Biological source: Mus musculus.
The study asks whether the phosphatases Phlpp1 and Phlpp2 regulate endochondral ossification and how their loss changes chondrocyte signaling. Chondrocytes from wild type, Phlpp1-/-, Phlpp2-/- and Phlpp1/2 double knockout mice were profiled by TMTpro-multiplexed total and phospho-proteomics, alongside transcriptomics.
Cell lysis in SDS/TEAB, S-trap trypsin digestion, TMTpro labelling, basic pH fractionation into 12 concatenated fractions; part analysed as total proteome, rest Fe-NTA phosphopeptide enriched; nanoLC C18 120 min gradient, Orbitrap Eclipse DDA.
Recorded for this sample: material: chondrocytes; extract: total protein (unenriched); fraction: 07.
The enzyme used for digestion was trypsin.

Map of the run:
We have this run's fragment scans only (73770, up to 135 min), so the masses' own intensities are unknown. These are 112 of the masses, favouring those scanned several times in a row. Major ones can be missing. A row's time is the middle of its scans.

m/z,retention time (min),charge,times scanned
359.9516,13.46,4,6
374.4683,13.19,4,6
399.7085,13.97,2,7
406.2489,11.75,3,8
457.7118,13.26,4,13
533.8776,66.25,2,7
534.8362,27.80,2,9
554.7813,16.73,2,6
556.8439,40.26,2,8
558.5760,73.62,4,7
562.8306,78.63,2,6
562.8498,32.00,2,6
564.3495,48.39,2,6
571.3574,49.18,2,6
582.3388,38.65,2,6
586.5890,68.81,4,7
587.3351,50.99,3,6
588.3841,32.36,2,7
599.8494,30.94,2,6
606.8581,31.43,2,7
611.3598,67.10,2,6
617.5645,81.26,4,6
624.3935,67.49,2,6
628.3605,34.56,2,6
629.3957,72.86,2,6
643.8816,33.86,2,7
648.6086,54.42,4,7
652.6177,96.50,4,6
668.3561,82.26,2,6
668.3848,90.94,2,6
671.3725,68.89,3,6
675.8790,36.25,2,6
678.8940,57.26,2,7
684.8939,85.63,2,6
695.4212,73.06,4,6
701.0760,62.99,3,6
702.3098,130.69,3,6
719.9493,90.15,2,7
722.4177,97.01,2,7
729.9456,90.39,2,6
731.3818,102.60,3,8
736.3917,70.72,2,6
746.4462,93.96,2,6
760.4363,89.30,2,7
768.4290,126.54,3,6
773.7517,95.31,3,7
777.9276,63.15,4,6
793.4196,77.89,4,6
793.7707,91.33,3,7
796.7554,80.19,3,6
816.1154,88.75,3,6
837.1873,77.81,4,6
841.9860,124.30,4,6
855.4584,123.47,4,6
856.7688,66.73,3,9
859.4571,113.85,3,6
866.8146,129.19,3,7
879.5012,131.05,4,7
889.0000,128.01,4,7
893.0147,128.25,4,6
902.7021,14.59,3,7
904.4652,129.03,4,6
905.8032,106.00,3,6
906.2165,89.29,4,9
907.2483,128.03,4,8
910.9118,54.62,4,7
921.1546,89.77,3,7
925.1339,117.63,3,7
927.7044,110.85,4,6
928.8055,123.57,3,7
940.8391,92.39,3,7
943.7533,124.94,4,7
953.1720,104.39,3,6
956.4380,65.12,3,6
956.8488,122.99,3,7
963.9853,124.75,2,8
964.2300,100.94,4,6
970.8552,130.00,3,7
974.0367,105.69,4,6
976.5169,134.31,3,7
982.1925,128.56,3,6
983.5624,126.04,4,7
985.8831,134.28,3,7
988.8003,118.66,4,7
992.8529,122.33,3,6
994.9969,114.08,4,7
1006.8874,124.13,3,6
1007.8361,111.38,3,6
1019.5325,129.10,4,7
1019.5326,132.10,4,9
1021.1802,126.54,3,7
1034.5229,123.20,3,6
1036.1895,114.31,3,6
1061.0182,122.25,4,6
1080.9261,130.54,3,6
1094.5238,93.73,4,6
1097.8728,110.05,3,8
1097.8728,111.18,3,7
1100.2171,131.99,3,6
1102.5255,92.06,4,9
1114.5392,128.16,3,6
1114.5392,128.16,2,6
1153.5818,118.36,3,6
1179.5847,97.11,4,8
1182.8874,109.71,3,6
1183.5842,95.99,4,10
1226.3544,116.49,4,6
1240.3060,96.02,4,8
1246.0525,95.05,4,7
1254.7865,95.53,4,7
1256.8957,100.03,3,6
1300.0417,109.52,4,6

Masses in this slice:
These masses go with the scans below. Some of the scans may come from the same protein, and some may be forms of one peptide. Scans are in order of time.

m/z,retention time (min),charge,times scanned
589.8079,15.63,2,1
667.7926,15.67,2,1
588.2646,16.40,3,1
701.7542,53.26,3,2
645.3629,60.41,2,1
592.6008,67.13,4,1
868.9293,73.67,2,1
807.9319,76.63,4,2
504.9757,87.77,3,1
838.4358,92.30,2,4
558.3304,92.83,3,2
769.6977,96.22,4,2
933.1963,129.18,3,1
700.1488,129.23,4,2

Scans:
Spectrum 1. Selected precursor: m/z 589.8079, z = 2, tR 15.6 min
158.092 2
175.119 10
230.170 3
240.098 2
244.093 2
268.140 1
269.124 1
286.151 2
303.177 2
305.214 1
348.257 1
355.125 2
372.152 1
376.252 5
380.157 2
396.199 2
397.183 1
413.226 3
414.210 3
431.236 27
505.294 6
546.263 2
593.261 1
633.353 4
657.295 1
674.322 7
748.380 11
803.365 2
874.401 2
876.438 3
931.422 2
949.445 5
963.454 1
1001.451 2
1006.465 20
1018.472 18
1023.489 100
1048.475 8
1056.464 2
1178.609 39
Matched peaks: 158.092: y1-NH3; 175.119: y1; 286.151: y2-NH3; 303.177: y2; 305.214: whole tag; 348.257: a1; 372.152: int(QDQ); 376.252: b1; 413.226: y3-H2O; 414.210: y3-NH3; 431.236: y3; 505.294: b2; 546.263: y4; 633.353: b3; 657.295: y5-NH3; 674.322: y5; 748.380: b4; 803.365: y6; 876.438: b5; 1178.609: p
Top hit: (+304.21)-AEQDQQR
Match probability: 0.99

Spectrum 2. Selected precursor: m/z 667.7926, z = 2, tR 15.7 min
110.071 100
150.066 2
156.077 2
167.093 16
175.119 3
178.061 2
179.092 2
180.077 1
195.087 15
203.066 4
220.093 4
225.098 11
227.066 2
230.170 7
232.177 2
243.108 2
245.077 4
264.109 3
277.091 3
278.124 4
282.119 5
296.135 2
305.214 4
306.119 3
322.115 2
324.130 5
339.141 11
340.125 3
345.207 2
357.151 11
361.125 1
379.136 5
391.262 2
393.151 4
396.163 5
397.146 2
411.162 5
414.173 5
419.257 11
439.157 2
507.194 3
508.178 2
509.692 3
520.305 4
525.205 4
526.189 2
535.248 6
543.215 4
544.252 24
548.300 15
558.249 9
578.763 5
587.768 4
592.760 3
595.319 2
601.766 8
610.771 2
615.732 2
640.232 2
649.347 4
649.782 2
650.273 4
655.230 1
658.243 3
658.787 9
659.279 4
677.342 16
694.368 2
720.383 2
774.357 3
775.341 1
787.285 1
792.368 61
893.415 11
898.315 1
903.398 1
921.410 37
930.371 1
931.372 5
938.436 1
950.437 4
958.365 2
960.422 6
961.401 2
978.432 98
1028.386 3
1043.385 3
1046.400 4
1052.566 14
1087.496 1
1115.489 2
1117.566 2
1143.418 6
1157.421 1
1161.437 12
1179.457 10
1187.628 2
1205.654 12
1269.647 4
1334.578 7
Matched peaks: 110.071: imm(H); 167.093: int(GH-CO); 195.087: int(GH); 203.066: y2-NH3; 220.093: y2; 225.098: int(HS); 227.066: int(ED-H2O); 245.077: int(ED); 264.109: int(GHS-H2O); 282.119: int(GHS); 305.214: whole tag; 306.119: int(EGH-H2O); 324.130: int(EGH); 339.141: y3-H2O; 340.125: y3-NH3; 357.151: y3; 391.262: a1; 396.163: y4-H2O; 397.146: y4-NH3; 411.162: int(EGHS); 414.173: y4; 419.257: b1; 439.157: int(DEGH); 520.305: a2; 525.205: y5-H2O; 526.189: y5-NH3; 543.215: y5; 548.300: b2; 558.249: b7^2; 592.760: b8-H2O^2; 601.766: b8^2; 640.232: y6-H2O; 649.347: a3; 658.243: y6; 658.787: p-H2O^2; 659.279: p-NH3^2; 677.342: b3; 774.357: b4-H2O; 775.341: b4-NH3; 787.285: y7; 792.368: b4; 893.415: a5; 898.315: y8-H2O; 903.398: b5-H2O; 921.410: b5; 950.437: a6; 960.422: b6-H2O; 961.401: b6-NH3; 978.432: b6; 1087.496: a7; 1115.489: b7; 1334.578: p
Top hit: (+304.21)-NEEDEGHSN
Match probability: 0.99

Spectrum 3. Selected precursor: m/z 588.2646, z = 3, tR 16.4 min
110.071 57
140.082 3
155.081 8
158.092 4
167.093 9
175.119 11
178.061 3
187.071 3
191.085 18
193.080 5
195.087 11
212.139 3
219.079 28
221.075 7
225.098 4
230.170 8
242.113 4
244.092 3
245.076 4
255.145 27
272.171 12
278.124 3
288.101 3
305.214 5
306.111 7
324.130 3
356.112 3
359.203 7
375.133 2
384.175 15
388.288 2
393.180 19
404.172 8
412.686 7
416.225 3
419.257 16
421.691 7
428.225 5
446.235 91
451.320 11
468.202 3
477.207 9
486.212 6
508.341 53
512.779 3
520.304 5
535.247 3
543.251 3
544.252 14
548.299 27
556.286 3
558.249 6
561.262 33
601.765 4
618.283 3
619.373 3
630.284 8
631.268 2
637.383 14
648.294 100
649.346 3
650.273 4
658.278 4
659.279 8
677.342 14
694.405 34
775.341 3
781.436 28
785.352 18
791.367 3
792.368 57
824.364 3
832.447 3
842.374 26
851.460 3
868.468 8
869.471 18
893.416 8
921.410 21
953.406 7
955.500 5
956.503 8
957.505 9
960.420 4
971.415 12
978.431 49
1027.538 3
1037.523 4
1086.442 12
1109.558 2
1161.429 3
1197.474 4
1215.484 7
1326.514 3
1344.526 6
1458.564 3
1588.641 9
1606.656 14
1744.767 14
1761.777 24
Against scan 2, the neutral mass is about 428.20 Da heavier. The peaks in common include that scan's b1, b2, b3, b4, b5, b6, b7^2 and b8^2. Moved by the same mass: that scan's y2 to 648.294 (y6 here), y3 to 785.352 (y7 here), y4 to 842.374 (y8 here), y5 to 971.415 (y9 here), y6 to 1086.442 (y10 here).
Matched peaks: 110.071: imm(H); 158.092: y1-NH3; 167.093: int(GH-CO); 175.119: y1; 187.071: int(EG); 195.087: int(GH); 225.098: int(HS); 245.076: int(ED); 255.145: y2-NH3; 272.171: y2; 305.214: whole tag; 324.130: int(EGH); 359.203: y3; 384.175: y7-H2O^2; 393.180: y7^2; 412.686: y8-H2O^2; 419.257: b1; 421.691: y8^2; 428.225: y4-H2O; 446.235: y4; 477.207: y9-H2O^2; 486.212: y9^2; 520.304: a2; 543.251: y5-H2O; 548.299: b2; 558.249: b7^2; 561.262: y5; 601.765: b8^2; 630.284: y6-H2O; 631.268: y6-NH3; 648.294: y6; 649.346: a3; 650.273: b9-H2O^2; 659.279: b9^2; 677.342: b3; 775.341: b4-NH3; 785.352: y7; 792.368: b4; 824.364: y8-H2O; 842.374: y8; 893.416: a5; 921.410: b5; 953.406: y9-H2O; 960.420: b6-H2O; 971.415: y9; 978.431: b6; 1086.442: y10; 1197.474: y11-H2O; 1215.484: y11; 1326.514: y12-H2O; 1344.526: y12
Top hit: (+304.21)-NEEDEGHSN(+0.98)SSPR
Match probability: 0.99

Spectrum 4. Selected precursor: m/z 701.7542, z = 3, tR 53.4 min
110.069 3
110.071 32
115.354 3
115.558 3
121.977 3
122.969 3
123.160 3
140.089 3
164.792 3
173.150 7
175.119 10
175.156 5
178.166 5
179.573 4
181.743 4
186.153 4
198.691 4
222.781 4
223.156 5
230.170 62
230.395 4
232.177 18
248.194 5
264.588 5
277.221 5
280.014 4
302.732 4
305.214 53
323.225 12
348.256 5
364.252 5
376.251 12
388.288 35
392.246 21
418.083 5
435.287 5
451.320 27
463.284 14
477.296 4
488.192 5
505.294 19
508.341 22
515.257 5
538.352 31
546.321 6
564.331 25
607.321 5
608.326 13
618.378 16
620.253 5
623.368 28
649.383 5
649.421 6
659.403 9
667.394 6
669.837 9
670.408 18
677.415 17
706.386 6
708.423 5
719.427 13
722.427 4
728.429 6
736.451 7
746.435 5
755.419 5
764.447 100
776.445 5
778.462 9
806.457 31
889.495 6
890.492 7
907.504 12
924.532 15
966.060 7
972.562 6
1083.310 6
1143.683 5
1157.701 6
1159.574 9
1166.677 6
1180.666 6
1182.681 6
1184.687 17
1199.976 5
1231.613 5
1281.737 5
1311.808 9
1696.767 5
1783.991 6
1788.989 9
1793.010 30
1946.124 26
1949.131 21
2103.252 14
Matched peaks: 305.214: whole tag; 364.252: a1; 392.246: b1; 435.287: a2; 451.320: y1; 463.284: b2; 538.352: y2; 546.321: b3-H2O; 564.331: b3; 649.383: y3-H2O; 649.421: a4; 659.403: b4-H2O; 667.394: y3; 670.408: b7^2; 677.415: b4; 746.435: y4-H2O; 764.447: y4; 778.462: a5; 806.457: b5; 889.495: b6-H2O; 890.492: b6-H2O 13C; 907.504: b6; 2103.252: p
Top hit: (+304.21)-SATLETK(+304.21)PESK(+304.21)
Match probability: 0.99

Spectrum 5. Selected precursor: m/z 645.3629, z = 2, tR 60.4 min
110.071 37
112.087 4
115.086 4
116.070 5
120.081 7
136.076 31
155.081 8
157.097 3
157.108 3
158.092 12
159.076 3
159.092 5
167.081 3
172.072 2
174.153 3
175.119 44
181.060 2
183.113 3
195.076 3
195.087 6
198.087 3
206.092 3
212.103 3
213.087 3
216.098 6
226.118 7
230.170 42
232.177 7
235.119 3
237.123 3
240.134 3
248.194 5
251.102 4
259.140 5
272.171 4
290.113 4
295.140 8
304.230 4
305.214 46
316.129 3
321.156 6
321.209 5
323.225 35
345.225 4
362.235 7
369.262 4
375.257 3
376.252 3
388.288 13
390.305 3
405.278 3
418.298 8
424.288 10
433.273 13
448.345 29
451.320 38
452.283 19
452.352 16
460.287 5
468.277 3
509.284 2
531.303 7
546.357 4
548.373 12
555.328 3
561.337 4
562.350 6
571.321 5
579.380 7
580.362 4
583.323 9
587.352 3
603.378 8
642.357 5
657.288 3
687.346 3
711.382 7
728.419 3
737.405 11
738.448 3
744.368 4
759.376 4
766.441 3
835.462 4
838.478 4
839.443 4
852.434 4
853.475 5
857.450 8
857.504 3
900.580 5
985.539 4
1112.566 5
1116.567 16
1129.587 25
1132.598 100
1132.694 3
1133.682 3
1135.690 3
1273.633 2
Matched peaks: 112.087: imm(R-NH3); 136.076: imm(Y); 157.108: y1-H2O; 158.092: y1-NH3; 175.119: y1; 305.214: whole tag; 321.156: y2-NH3; 405.278: a1; 433.273: b1; 546.357: b2; 603.378: b3; 687.346: y5; 738.448: a4; 744.368: y6; 766.441: b4; 835.462: b5-H2O; 839.443: y7-H2O; 853.475: b5; 857.450: y7
Top hit: (+304.21)-QLGYSVYR
Match probability: 0.99

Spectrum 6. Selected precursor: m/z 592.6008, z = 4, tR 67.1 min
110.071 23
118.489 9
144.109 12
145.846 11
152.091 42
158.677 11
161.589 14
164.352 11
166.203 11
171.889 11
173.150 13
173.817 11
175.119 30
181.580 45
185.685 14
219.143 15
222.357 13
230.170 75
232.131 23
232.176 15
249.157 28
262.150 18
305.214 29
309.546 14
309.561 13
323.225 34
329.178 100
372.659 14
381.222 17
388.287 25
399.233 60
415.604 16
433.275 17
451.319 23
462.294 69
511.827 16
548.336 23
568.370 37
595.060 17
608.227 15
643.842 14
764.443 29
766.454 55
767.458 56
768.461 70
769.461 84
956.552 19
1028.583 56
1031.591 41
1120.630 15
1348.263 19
Matched peaks: no ion series assigned
Top hit: no confident match

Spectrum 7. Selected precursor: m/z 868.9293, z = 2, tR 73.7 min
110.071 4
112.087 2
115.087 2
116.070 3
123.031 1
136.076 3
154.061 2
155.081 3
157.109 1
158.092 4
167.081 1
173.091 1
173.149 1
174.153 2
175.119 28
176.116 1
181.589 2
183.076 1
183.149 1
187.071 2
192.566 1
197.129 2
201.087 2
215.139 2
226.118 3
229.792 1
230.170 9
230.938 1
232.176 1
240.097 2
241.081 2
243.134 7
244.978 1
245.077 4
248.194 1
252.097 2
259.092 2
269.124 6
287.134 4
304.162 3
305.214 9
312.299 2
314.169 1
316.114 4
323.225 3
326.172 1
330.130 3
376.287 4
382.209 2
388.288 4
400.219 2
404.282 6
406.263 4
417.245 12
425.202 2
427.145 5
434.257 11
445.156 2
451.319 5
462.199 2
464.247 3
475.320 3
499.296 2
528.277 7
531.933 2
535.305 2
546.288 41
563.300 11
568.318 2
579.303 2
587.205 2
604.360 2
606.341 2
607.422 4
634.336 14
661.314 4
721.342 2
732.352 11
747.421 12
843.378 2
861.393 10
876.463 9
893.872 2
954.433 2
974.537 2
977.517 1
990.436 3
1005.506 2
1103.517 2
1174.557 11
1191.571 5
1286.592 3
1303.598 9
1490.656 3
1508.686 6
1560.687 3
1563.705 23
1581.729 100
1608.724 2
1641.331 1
Matched peaks: 112.087: imm(R-NH3); 157.109: y1-H2O; 158.092: y1-NH3; 173.091: int(EA-CO); 175.119: y1; 183.076: int(EA-H2O); 187.071: int(AD); 201.087: int(EA); 215.139: int(LE-CO); 241.081: int(EE-H2O); 243.134: int(LE); 245.077: int(DE); 259.092: int(EE); 287.134: y2-NH3; 304.162: y2; 305.214: whole tag; 314.169: int(EAL); 316.114: int(EAD); 330.130: int(EEA); 400.219: y3-NH3; 406.263: a1; 417.245: y3; 434.257: b1; 445.156: int(EEAD); 528.277: y4-H2O; 535.305: a2; 546.288: y4; 563.300: b2; 606.341: a3; 634.336: b3; 661.314: y5; 732.352: y6; 747.421: b4; 843.378: y7-H2O; 861.393: y7; 876.463: b5; 977.517: a6; 990.436: y8; 1005.506: b6; 1103.517: y9; 1174.557: y10; 1191.571: b8; 1303.598: y11
Top hit: (+304.21)-EEALEEADELER
Match probability: 0.99

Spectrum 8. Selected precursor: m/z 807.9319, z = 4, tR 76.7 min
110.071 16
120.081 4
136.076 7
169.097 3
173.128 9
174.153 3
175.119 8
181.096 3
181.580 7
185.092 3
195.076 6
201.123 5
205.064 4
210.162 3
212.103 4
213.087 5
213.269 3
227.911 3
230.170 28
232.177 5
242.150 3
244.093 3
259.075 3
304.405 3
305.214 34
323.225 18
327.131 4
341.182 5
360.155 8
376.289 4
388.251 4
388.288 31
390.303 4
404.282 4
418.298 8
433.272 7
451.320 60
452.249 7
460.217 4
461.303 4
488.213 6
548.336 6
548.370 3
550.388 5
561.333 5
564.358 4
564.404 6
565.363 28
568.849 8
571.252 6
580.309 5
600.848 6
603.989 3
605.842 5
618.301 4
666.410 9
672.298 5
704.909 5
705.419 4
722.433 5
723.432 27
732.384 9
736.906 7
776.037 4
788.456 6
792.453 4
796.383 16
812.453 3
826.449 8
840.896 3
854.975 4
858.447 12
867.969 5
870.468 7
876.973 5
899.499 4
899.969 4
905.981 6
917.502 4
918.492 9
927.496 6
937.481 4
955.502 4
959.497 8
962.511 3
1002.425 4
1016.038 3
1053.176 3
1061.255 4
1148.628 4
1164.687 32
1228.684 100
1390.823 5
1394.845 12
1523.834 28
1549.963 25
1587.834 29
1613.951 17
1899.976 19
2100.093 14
Matched peaks: 120.081: imm(F); 305.214: whole tag; 360.155: int(PFD); 451.320: y1; 452.249: b1; 488.213: int(PFDQ); 548.336: y2-NH3; 565.363: y2; 580.309: b2; 605.842: b5-H2O^2; 666.410: y3; 705.419: y4-H2O; 723.432: y4; 732.384: b4-CH4SO; 736.906: b7^2; 792.453: int(DK(+304.21)PF); 796.383: b4; 858.447: b9^2; 870.468: y5; 899.969: b10-H2O^2; 959.497: b11^2; 1016.038: b12^2; 1164.687: b5-CH4SO; 1228.684: b5; 1523.834: b8-CH4SO; 1587.834: b8; 1899.976: b11-H2O; 2100.093: b13-H2O
Top hit: (+304.21)-M(+15.99)QTDK(+304.21)PFDQTTISLQM(+15.99)GTNK(+304.21)
Match probability: 0.99

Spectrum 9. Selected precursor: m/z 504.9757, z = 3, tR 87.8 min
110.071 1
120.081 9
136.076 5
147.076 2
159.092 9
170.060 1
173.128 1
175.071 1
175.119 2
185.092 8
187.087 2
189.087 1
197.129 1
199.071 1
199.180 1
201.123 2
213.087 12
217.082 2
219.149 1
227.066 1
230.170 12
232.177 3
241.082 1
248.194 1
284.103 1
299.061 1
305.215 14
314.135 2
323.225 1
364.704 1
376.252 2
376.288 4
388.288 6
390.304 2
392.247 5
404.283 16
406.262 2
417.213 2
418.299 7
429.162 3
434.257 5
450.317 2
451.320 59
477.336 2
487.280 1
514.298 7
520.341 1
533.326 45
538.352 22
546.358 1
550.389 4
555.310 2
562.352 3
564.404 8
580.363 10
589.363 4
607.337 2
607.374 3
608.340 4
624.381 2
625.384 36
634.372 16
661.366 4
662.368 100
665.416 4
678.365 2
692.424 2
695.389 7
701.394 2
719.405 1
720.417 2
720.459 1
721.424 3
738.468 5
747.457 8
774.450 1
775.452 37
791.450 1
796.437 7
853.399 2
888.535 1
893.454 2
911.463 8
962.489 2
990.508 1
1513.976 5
Matched peaks: 147.076: int(SS-CO); 173.128: int(LS-CO); 175.071: int(SS); 201.123: int(LS); 305.215: whole tag; 376.288: a1; 404.283: b1; 451.320: y1; 520.341: y2-H2O; 533.326: b2; 538.352: y2; 607.374: y3-H2O; 625.384: y3; 634.372: a3; 662.368: b3; 720.459: y4-H2O; 738.468: y4; 747.457: a4; 775.452: b4; 888.535: b5
Top hit: (+304.21)-VEEILSSK(+304.21)
Match probability: 0.99

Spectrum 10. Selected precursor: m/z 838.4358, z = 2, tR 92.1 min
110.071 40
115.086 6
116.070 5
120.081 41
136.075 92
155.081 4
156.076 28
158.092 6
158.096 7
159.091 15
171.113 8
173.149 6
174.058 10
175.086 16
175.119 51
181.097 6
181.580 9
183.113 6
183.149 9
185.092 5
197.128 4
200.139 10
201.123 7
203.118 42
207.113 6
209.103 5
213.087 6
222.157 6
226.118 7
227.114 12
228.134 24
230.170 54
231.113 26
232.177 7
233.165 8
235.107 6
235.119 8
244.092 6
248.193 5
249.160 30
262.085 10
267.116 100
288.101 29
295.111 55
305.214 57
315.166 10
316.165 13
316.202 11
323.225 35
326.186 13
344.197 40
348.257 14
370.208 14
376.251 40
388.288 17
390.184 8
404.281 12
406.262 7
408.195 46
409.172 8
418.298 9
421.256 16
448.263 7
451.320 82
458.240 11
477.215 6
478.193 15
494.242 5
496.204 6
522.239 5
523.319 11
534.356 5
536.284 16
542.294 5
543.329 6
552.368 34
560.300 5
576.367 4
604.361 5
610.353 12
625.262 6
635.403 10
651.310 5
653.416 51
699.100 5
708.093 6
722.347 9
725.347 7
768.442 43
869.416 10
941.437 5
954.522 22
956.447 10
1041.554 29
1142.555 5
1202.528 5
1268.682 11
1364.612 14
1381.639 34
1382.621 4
Matched peaks: 120.081: imm(F); 159.091: imm(W); 228.134: int(IGG); 231.113: b2-CH4SO; 267.116: a2; 295.111: b2; 305.214: whole tag; 315.166: int(GGLS); 344.197: b3-CH4SO; 390.184: b3-H2O; 408.195: b3; 451.320: y1; 458.240: b5-CH4SO; 494.242: a5; 522.239: b5; 534.356: y2-H2O; 552.368: y2; 635.403: y3-H2O; 653.416: y3; 768.442: y4; 954.522: y5; 1041.554: y6; 1268.682: y9
Top hit: M(+15.99)FIGGLSWDTTK(+304.21)
Match probability: 0.99

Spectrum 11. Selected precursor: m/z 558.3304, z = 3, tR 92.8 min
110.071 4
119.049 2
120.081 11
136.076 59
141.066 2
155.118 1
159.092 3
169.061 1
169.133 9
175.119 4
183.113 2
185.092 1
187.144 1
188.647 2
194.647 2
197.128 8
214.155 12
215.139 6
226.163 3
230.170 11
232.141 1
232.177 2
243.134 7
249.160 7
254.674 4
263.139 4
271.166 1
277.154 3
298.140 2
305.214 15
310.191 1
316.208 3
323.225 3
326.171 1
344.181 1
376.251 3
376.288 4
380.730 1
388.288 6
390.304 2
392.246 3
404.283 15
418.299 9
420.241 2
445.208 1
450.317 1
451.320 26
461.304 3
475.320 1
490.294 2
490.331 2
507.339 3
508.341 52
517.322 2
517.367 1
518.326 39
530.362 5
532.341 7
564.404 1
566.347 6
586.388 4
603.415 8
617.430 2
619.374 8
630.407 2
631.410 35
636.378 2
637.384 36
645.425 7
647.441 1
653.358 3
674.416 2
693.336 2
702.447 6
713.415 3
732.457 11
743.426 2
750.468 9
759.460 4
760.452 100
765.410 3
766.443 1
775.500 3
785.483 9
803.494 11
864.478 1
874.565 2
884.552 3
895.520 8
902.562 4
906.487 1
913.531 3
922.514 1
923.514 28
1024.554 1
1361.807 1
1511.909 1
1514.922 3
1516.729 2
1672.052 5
Matched peaks: 136.076: imm(Y); 215.139: int(LE-CO); 226.163: y1^2; 243.134: int(LE); 249.160: int(YL-CO); 254.674: y2^2; 277.154: int(YL); 305.214: whole tag; 310.191: y3-H2O^2; 376.288: a1; 404.283: b1; 451.320: y1; 490.331: a2; 508.341: y2; 518.326: b2; 603.415: a3; 619.374: y3-H2O; 631.410: b3; 637.384: y3; 732.457: y4-H2O; 743.426: b4-NH3; 750.468: y4; 760.452: b4; 895.520: y5-H2O; 906.487: b5-NH3; 913.531: y5; 923.514: b5; 1024.554: y6-H2O
Top hit: (+304.21)-VNLEYLEGK(+304.21)
Match probability: 0.99

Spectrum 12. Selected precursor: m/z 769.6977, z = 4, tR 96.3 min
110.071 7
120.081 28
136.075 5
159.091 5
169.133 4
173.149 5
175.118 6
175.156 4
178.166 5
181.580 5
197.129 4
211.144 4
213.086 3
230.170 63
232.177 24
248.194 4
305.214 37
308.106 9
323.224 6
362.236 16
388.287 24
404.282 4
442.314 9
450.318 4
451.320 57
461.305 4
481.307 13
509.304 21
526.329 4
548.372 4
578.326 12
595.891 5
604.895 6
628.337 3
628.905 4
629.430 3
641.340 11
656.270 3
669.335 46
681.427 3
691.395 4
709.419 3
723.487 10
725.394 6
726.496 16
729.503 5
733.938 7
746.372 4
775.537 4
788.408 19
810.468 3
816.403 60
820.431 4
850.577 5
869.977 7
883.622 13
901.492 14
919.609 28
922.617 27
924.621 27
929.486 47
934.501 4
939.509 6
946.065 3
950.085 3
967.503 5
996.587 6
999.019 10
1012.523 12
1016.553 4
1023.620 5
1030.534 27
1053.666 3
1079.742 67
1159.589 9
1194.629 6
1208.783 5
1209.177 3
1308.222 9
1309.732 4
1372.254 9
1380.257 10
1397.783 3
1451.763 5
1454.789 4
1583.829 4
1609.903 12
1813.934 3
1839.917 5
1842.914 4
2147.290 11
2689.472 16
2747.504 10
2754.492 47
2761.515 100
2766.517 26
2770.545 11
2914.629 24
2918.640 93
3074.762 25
Matched peaks: 120.081: imm(F); 305.214: whole tag; 362.236: b1; 442.314: y2^2; 451.320: y1; 481.307: a2; 509.304: b2; 595.891: y5-H2O^2; 604.895: y5^2; 629.430: int(PVK(+304.21)); 641.340: a3; 669.335: b3; 681.427: int(TFK(+304.21)); 691.395: int(K(+304.21)EE); 709.419: int(FK(+304.21)E); 733.938: y7^2; 788.408: a4; 810.468: int(TFK(+304.21)E); 816.403: b4; 820.431: int(K(+304.21)EEE); 869.977: b9^2; 883.622: y2; 901.492: a5; 929.486: b5; 934.501: b10^2; 950.085: y8^2; 999.019: b11^2; 1012.523: b6-H2O; 1023.620: y9^2; 1030.534: b6; 1079.742: y4; 1159.589: b7-H2O; 1208.783: y5; 1609.903: b8; 2147.290: y10
Top hit: (+304.21)-GFC(+57.02)FITFK(+304.21)EEEPVK(+304.21)K(+304.21)
Match probability: 0.99

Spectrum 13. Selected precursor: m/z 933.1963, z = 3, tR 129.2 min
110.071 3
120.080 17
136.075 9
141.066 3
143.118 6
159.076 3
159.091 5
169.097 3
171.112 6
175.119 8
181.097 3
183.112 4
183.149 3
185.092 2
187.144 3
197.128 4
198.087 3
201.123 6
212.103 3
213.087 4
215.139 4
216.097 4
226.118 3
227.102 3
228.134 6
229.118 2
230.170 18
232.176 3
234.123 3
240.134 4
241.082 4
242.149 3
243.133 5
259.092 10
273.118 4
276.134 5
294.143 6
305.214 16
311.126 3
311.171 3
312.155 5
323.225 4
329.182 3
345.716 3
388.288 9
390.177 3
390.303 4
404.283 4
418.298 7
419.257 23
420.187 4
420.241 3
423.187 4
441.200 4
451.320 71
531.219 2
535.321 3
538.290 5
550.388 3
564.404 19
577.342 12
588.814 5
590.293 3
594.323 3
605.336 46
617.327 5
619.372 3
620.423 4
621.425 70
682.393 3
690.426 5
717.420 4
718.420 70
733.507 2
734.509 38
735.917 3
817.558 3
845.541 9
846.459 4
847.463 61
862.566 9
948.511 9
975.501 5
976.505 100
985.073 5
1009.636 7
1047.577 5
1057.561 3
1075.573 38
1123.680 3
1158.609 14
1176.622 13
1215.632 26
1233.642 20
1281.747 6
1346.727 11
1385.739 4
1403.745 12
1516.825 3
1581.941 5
Matched peaks: 120.080: imm(F); 141.066: int(TG-H2O); 143.118: int(GL-CO); 159.076: int(TG); 159.091: imm(W); 171.112: int(GL); 183.112: int(VT-H2O); 198.087: int(TN-H2O); 201.123: int(VT); 215.139: int(IE-CO); 216.097: int(TN); 228.134: int(GLG); 229.118: int(EV); 241.082: int(EE-H2O); 242.149: int(QL); 243.133: int(IE); 259.092: int(EE); 273.118: int(GTN); 276.134: int(FQ); 305.214: whole tag; 329.182: int(TGLG); 390.177: int(NFQ); 419.257: b1; 420.187: int(GTNF); 451.320: y1; 564.404: y2; 577.342: a2; 605.336: b2; 621.425: y3; 690.426: a3; 717.420: y11-H2O^2; 718.420: b3; 734.509: y4; 845.541: y5-NH3; 847.463: b4; 862.566: y5; 948.511: a5; 976.505: b5; 1009.636: y6; 1047.577: a6; 1057.561: b6-H2O; 1075.573: b6; 1123.680: y7; 1158.609: b7-H2O; 1176.622: b7; 1215.632: b8-H2O; 1233.642: b8; 1281.747: y9; 1346.727: b9; 1385.739: b10-H2O; 1403.745: b10; 1516.825: b11
Top hit: (+304.21)-NWIEEVTGLGIGTNFQLGLK(+304.21)
Match probability: 0.99

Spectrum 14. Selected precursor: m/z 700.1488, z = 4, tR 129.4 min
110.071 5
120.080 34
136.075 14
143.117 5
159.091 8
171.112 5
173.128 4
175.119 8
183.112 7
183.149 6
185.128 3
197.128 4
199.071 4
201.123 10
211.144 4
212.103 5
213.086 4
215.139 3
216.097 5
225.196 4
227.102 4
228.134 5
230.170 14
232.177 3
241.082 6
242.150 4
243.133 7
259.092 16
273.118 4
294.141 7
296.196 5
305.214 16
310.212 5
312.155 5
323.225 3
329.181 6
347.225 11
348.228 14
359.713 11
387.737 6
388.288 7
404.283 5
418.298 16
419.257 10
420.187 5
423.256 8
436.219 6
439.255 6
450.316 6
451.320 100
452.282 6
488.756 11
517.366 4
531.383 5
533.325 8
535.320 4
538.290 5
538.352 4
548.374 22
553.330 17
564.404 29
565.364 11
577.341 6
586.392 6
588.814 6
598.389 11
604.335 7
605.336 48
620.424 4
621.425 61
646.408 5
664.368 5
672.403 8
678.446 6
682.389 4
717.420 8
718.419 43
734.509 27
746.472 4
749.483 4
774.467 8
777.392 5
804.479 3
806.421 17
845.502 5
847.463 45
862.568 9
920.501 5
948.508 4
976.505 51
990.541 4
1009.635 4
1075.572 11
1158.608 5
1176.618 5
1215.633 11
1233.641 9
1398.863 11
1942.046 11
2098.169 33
The same neutral mass as scan 13, in a different charge state and at about the same time. Shared peaks include that scan's b7, b8, y1, y2, y3, y4, y5 and y6.
Matched peaks: 120.080: imm(F); 143.117: int(GL-CO); 159.091: imm(W); 171.112: int(GL); 173.128: int(VT-CO); 183.112: int(VT-H2O); 201.123: int(VT); 215.139: int(IE-CO); 216.097: int(TN); 228.134: int(GLG); 241.082: int(EE-H2O); 242.150: int(QL); 243.133: int(IE); 259.092: int(EE); 273.118: int(GTN); 305.214: whole tag; 329.181: int(TGLG); 419.257: b1; 420.187: int(GTNF); 451.320: y1; 564.404: y2; 577.341: a2; 605.336: b2; 621.425: y3; 717.420: y11-H2O^2; 718.419: b3; 734.509: y4; 847.463: b4; 862.568: y5; 948.508: a5; 976.505: b5; 1009.635: y6; 1075.572: b6; 1158.608: b7-H2O; 1176.618: b7; 1215.633: b8-H2O; 1233.641: b8
Top hit: (+304.21)-NWIEEVTGLGIGTNFQLGLK(+304.21)
Match probability: 0.99

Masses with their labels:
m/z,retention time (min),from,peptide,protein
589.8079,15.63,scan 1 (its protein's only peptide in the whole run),(+304.21)-AEQDQQR,Kifc1 (rests on one peptide)
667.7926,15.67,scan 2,(+304.21)-NEEDEGHSN,Hnrnpd
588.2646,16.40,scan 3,(+304.21)-NEEDEGHSN(+0.98)SSPR,Hnrnpd
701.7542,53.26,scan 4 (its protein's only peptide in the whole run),(+304.21)-SATLETK(+304.21)PESK(+304.21),Ifngr1 (rests on one peptide)
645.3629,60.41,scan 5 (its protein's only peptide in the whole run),(+304.21)-QLGYSVYR,Naa20 (rests on one peptide)
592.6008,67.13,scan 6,unknown,-
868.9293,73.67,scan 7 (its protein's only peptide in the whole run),(+304.21)-EEALEEADELER,Nol12 (rests on one peptide)
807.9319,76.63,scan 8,(+304.21)-M(+15.99)QTDK(+304.21)PFDQTTISLQM(+15.99)GTNK(+304.21),Cnn3
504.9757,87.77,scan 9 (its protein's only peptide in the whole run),(+304.21)-VEEILSSK(+304.21),Far1 (rests on one peptide)
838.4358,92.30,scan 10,M(+15.99)FIGGLSWDTTK(+304.21),Hnrnpd
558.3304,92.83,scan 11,(+304.21)-VNLEYLEGK(+304.21),Armh3
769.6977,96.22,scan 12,(+304.21)-GFC(+57.02)FITFK(+304.21)EEEPVK(+304.21)K(+304.21),Hnrnpd
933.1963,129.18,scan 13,(+304.21)-NWIEEVTGLGIGTNFQLGLK(+304.21),Cnn3
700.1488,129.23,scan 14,(+304.21)-NWIEEVTGLGIGTNFQLGLK(+304.21),Cnn3

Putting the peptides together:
- Scans 2, 3, 10 and 12: 4 peptides of Heterogeneous nuclear ribonucleoprotein D0 (Hnrnpd, Q60668). These scans cover residues 73-85, 99-110 and 224-238 of its 355 residues.
- Scans 8, 13 and 14: 2 peptides of Calponin-3 (Cnn3, Q9DAW9). These scans cover residues 34-53 and 193-212 of its 330 residues.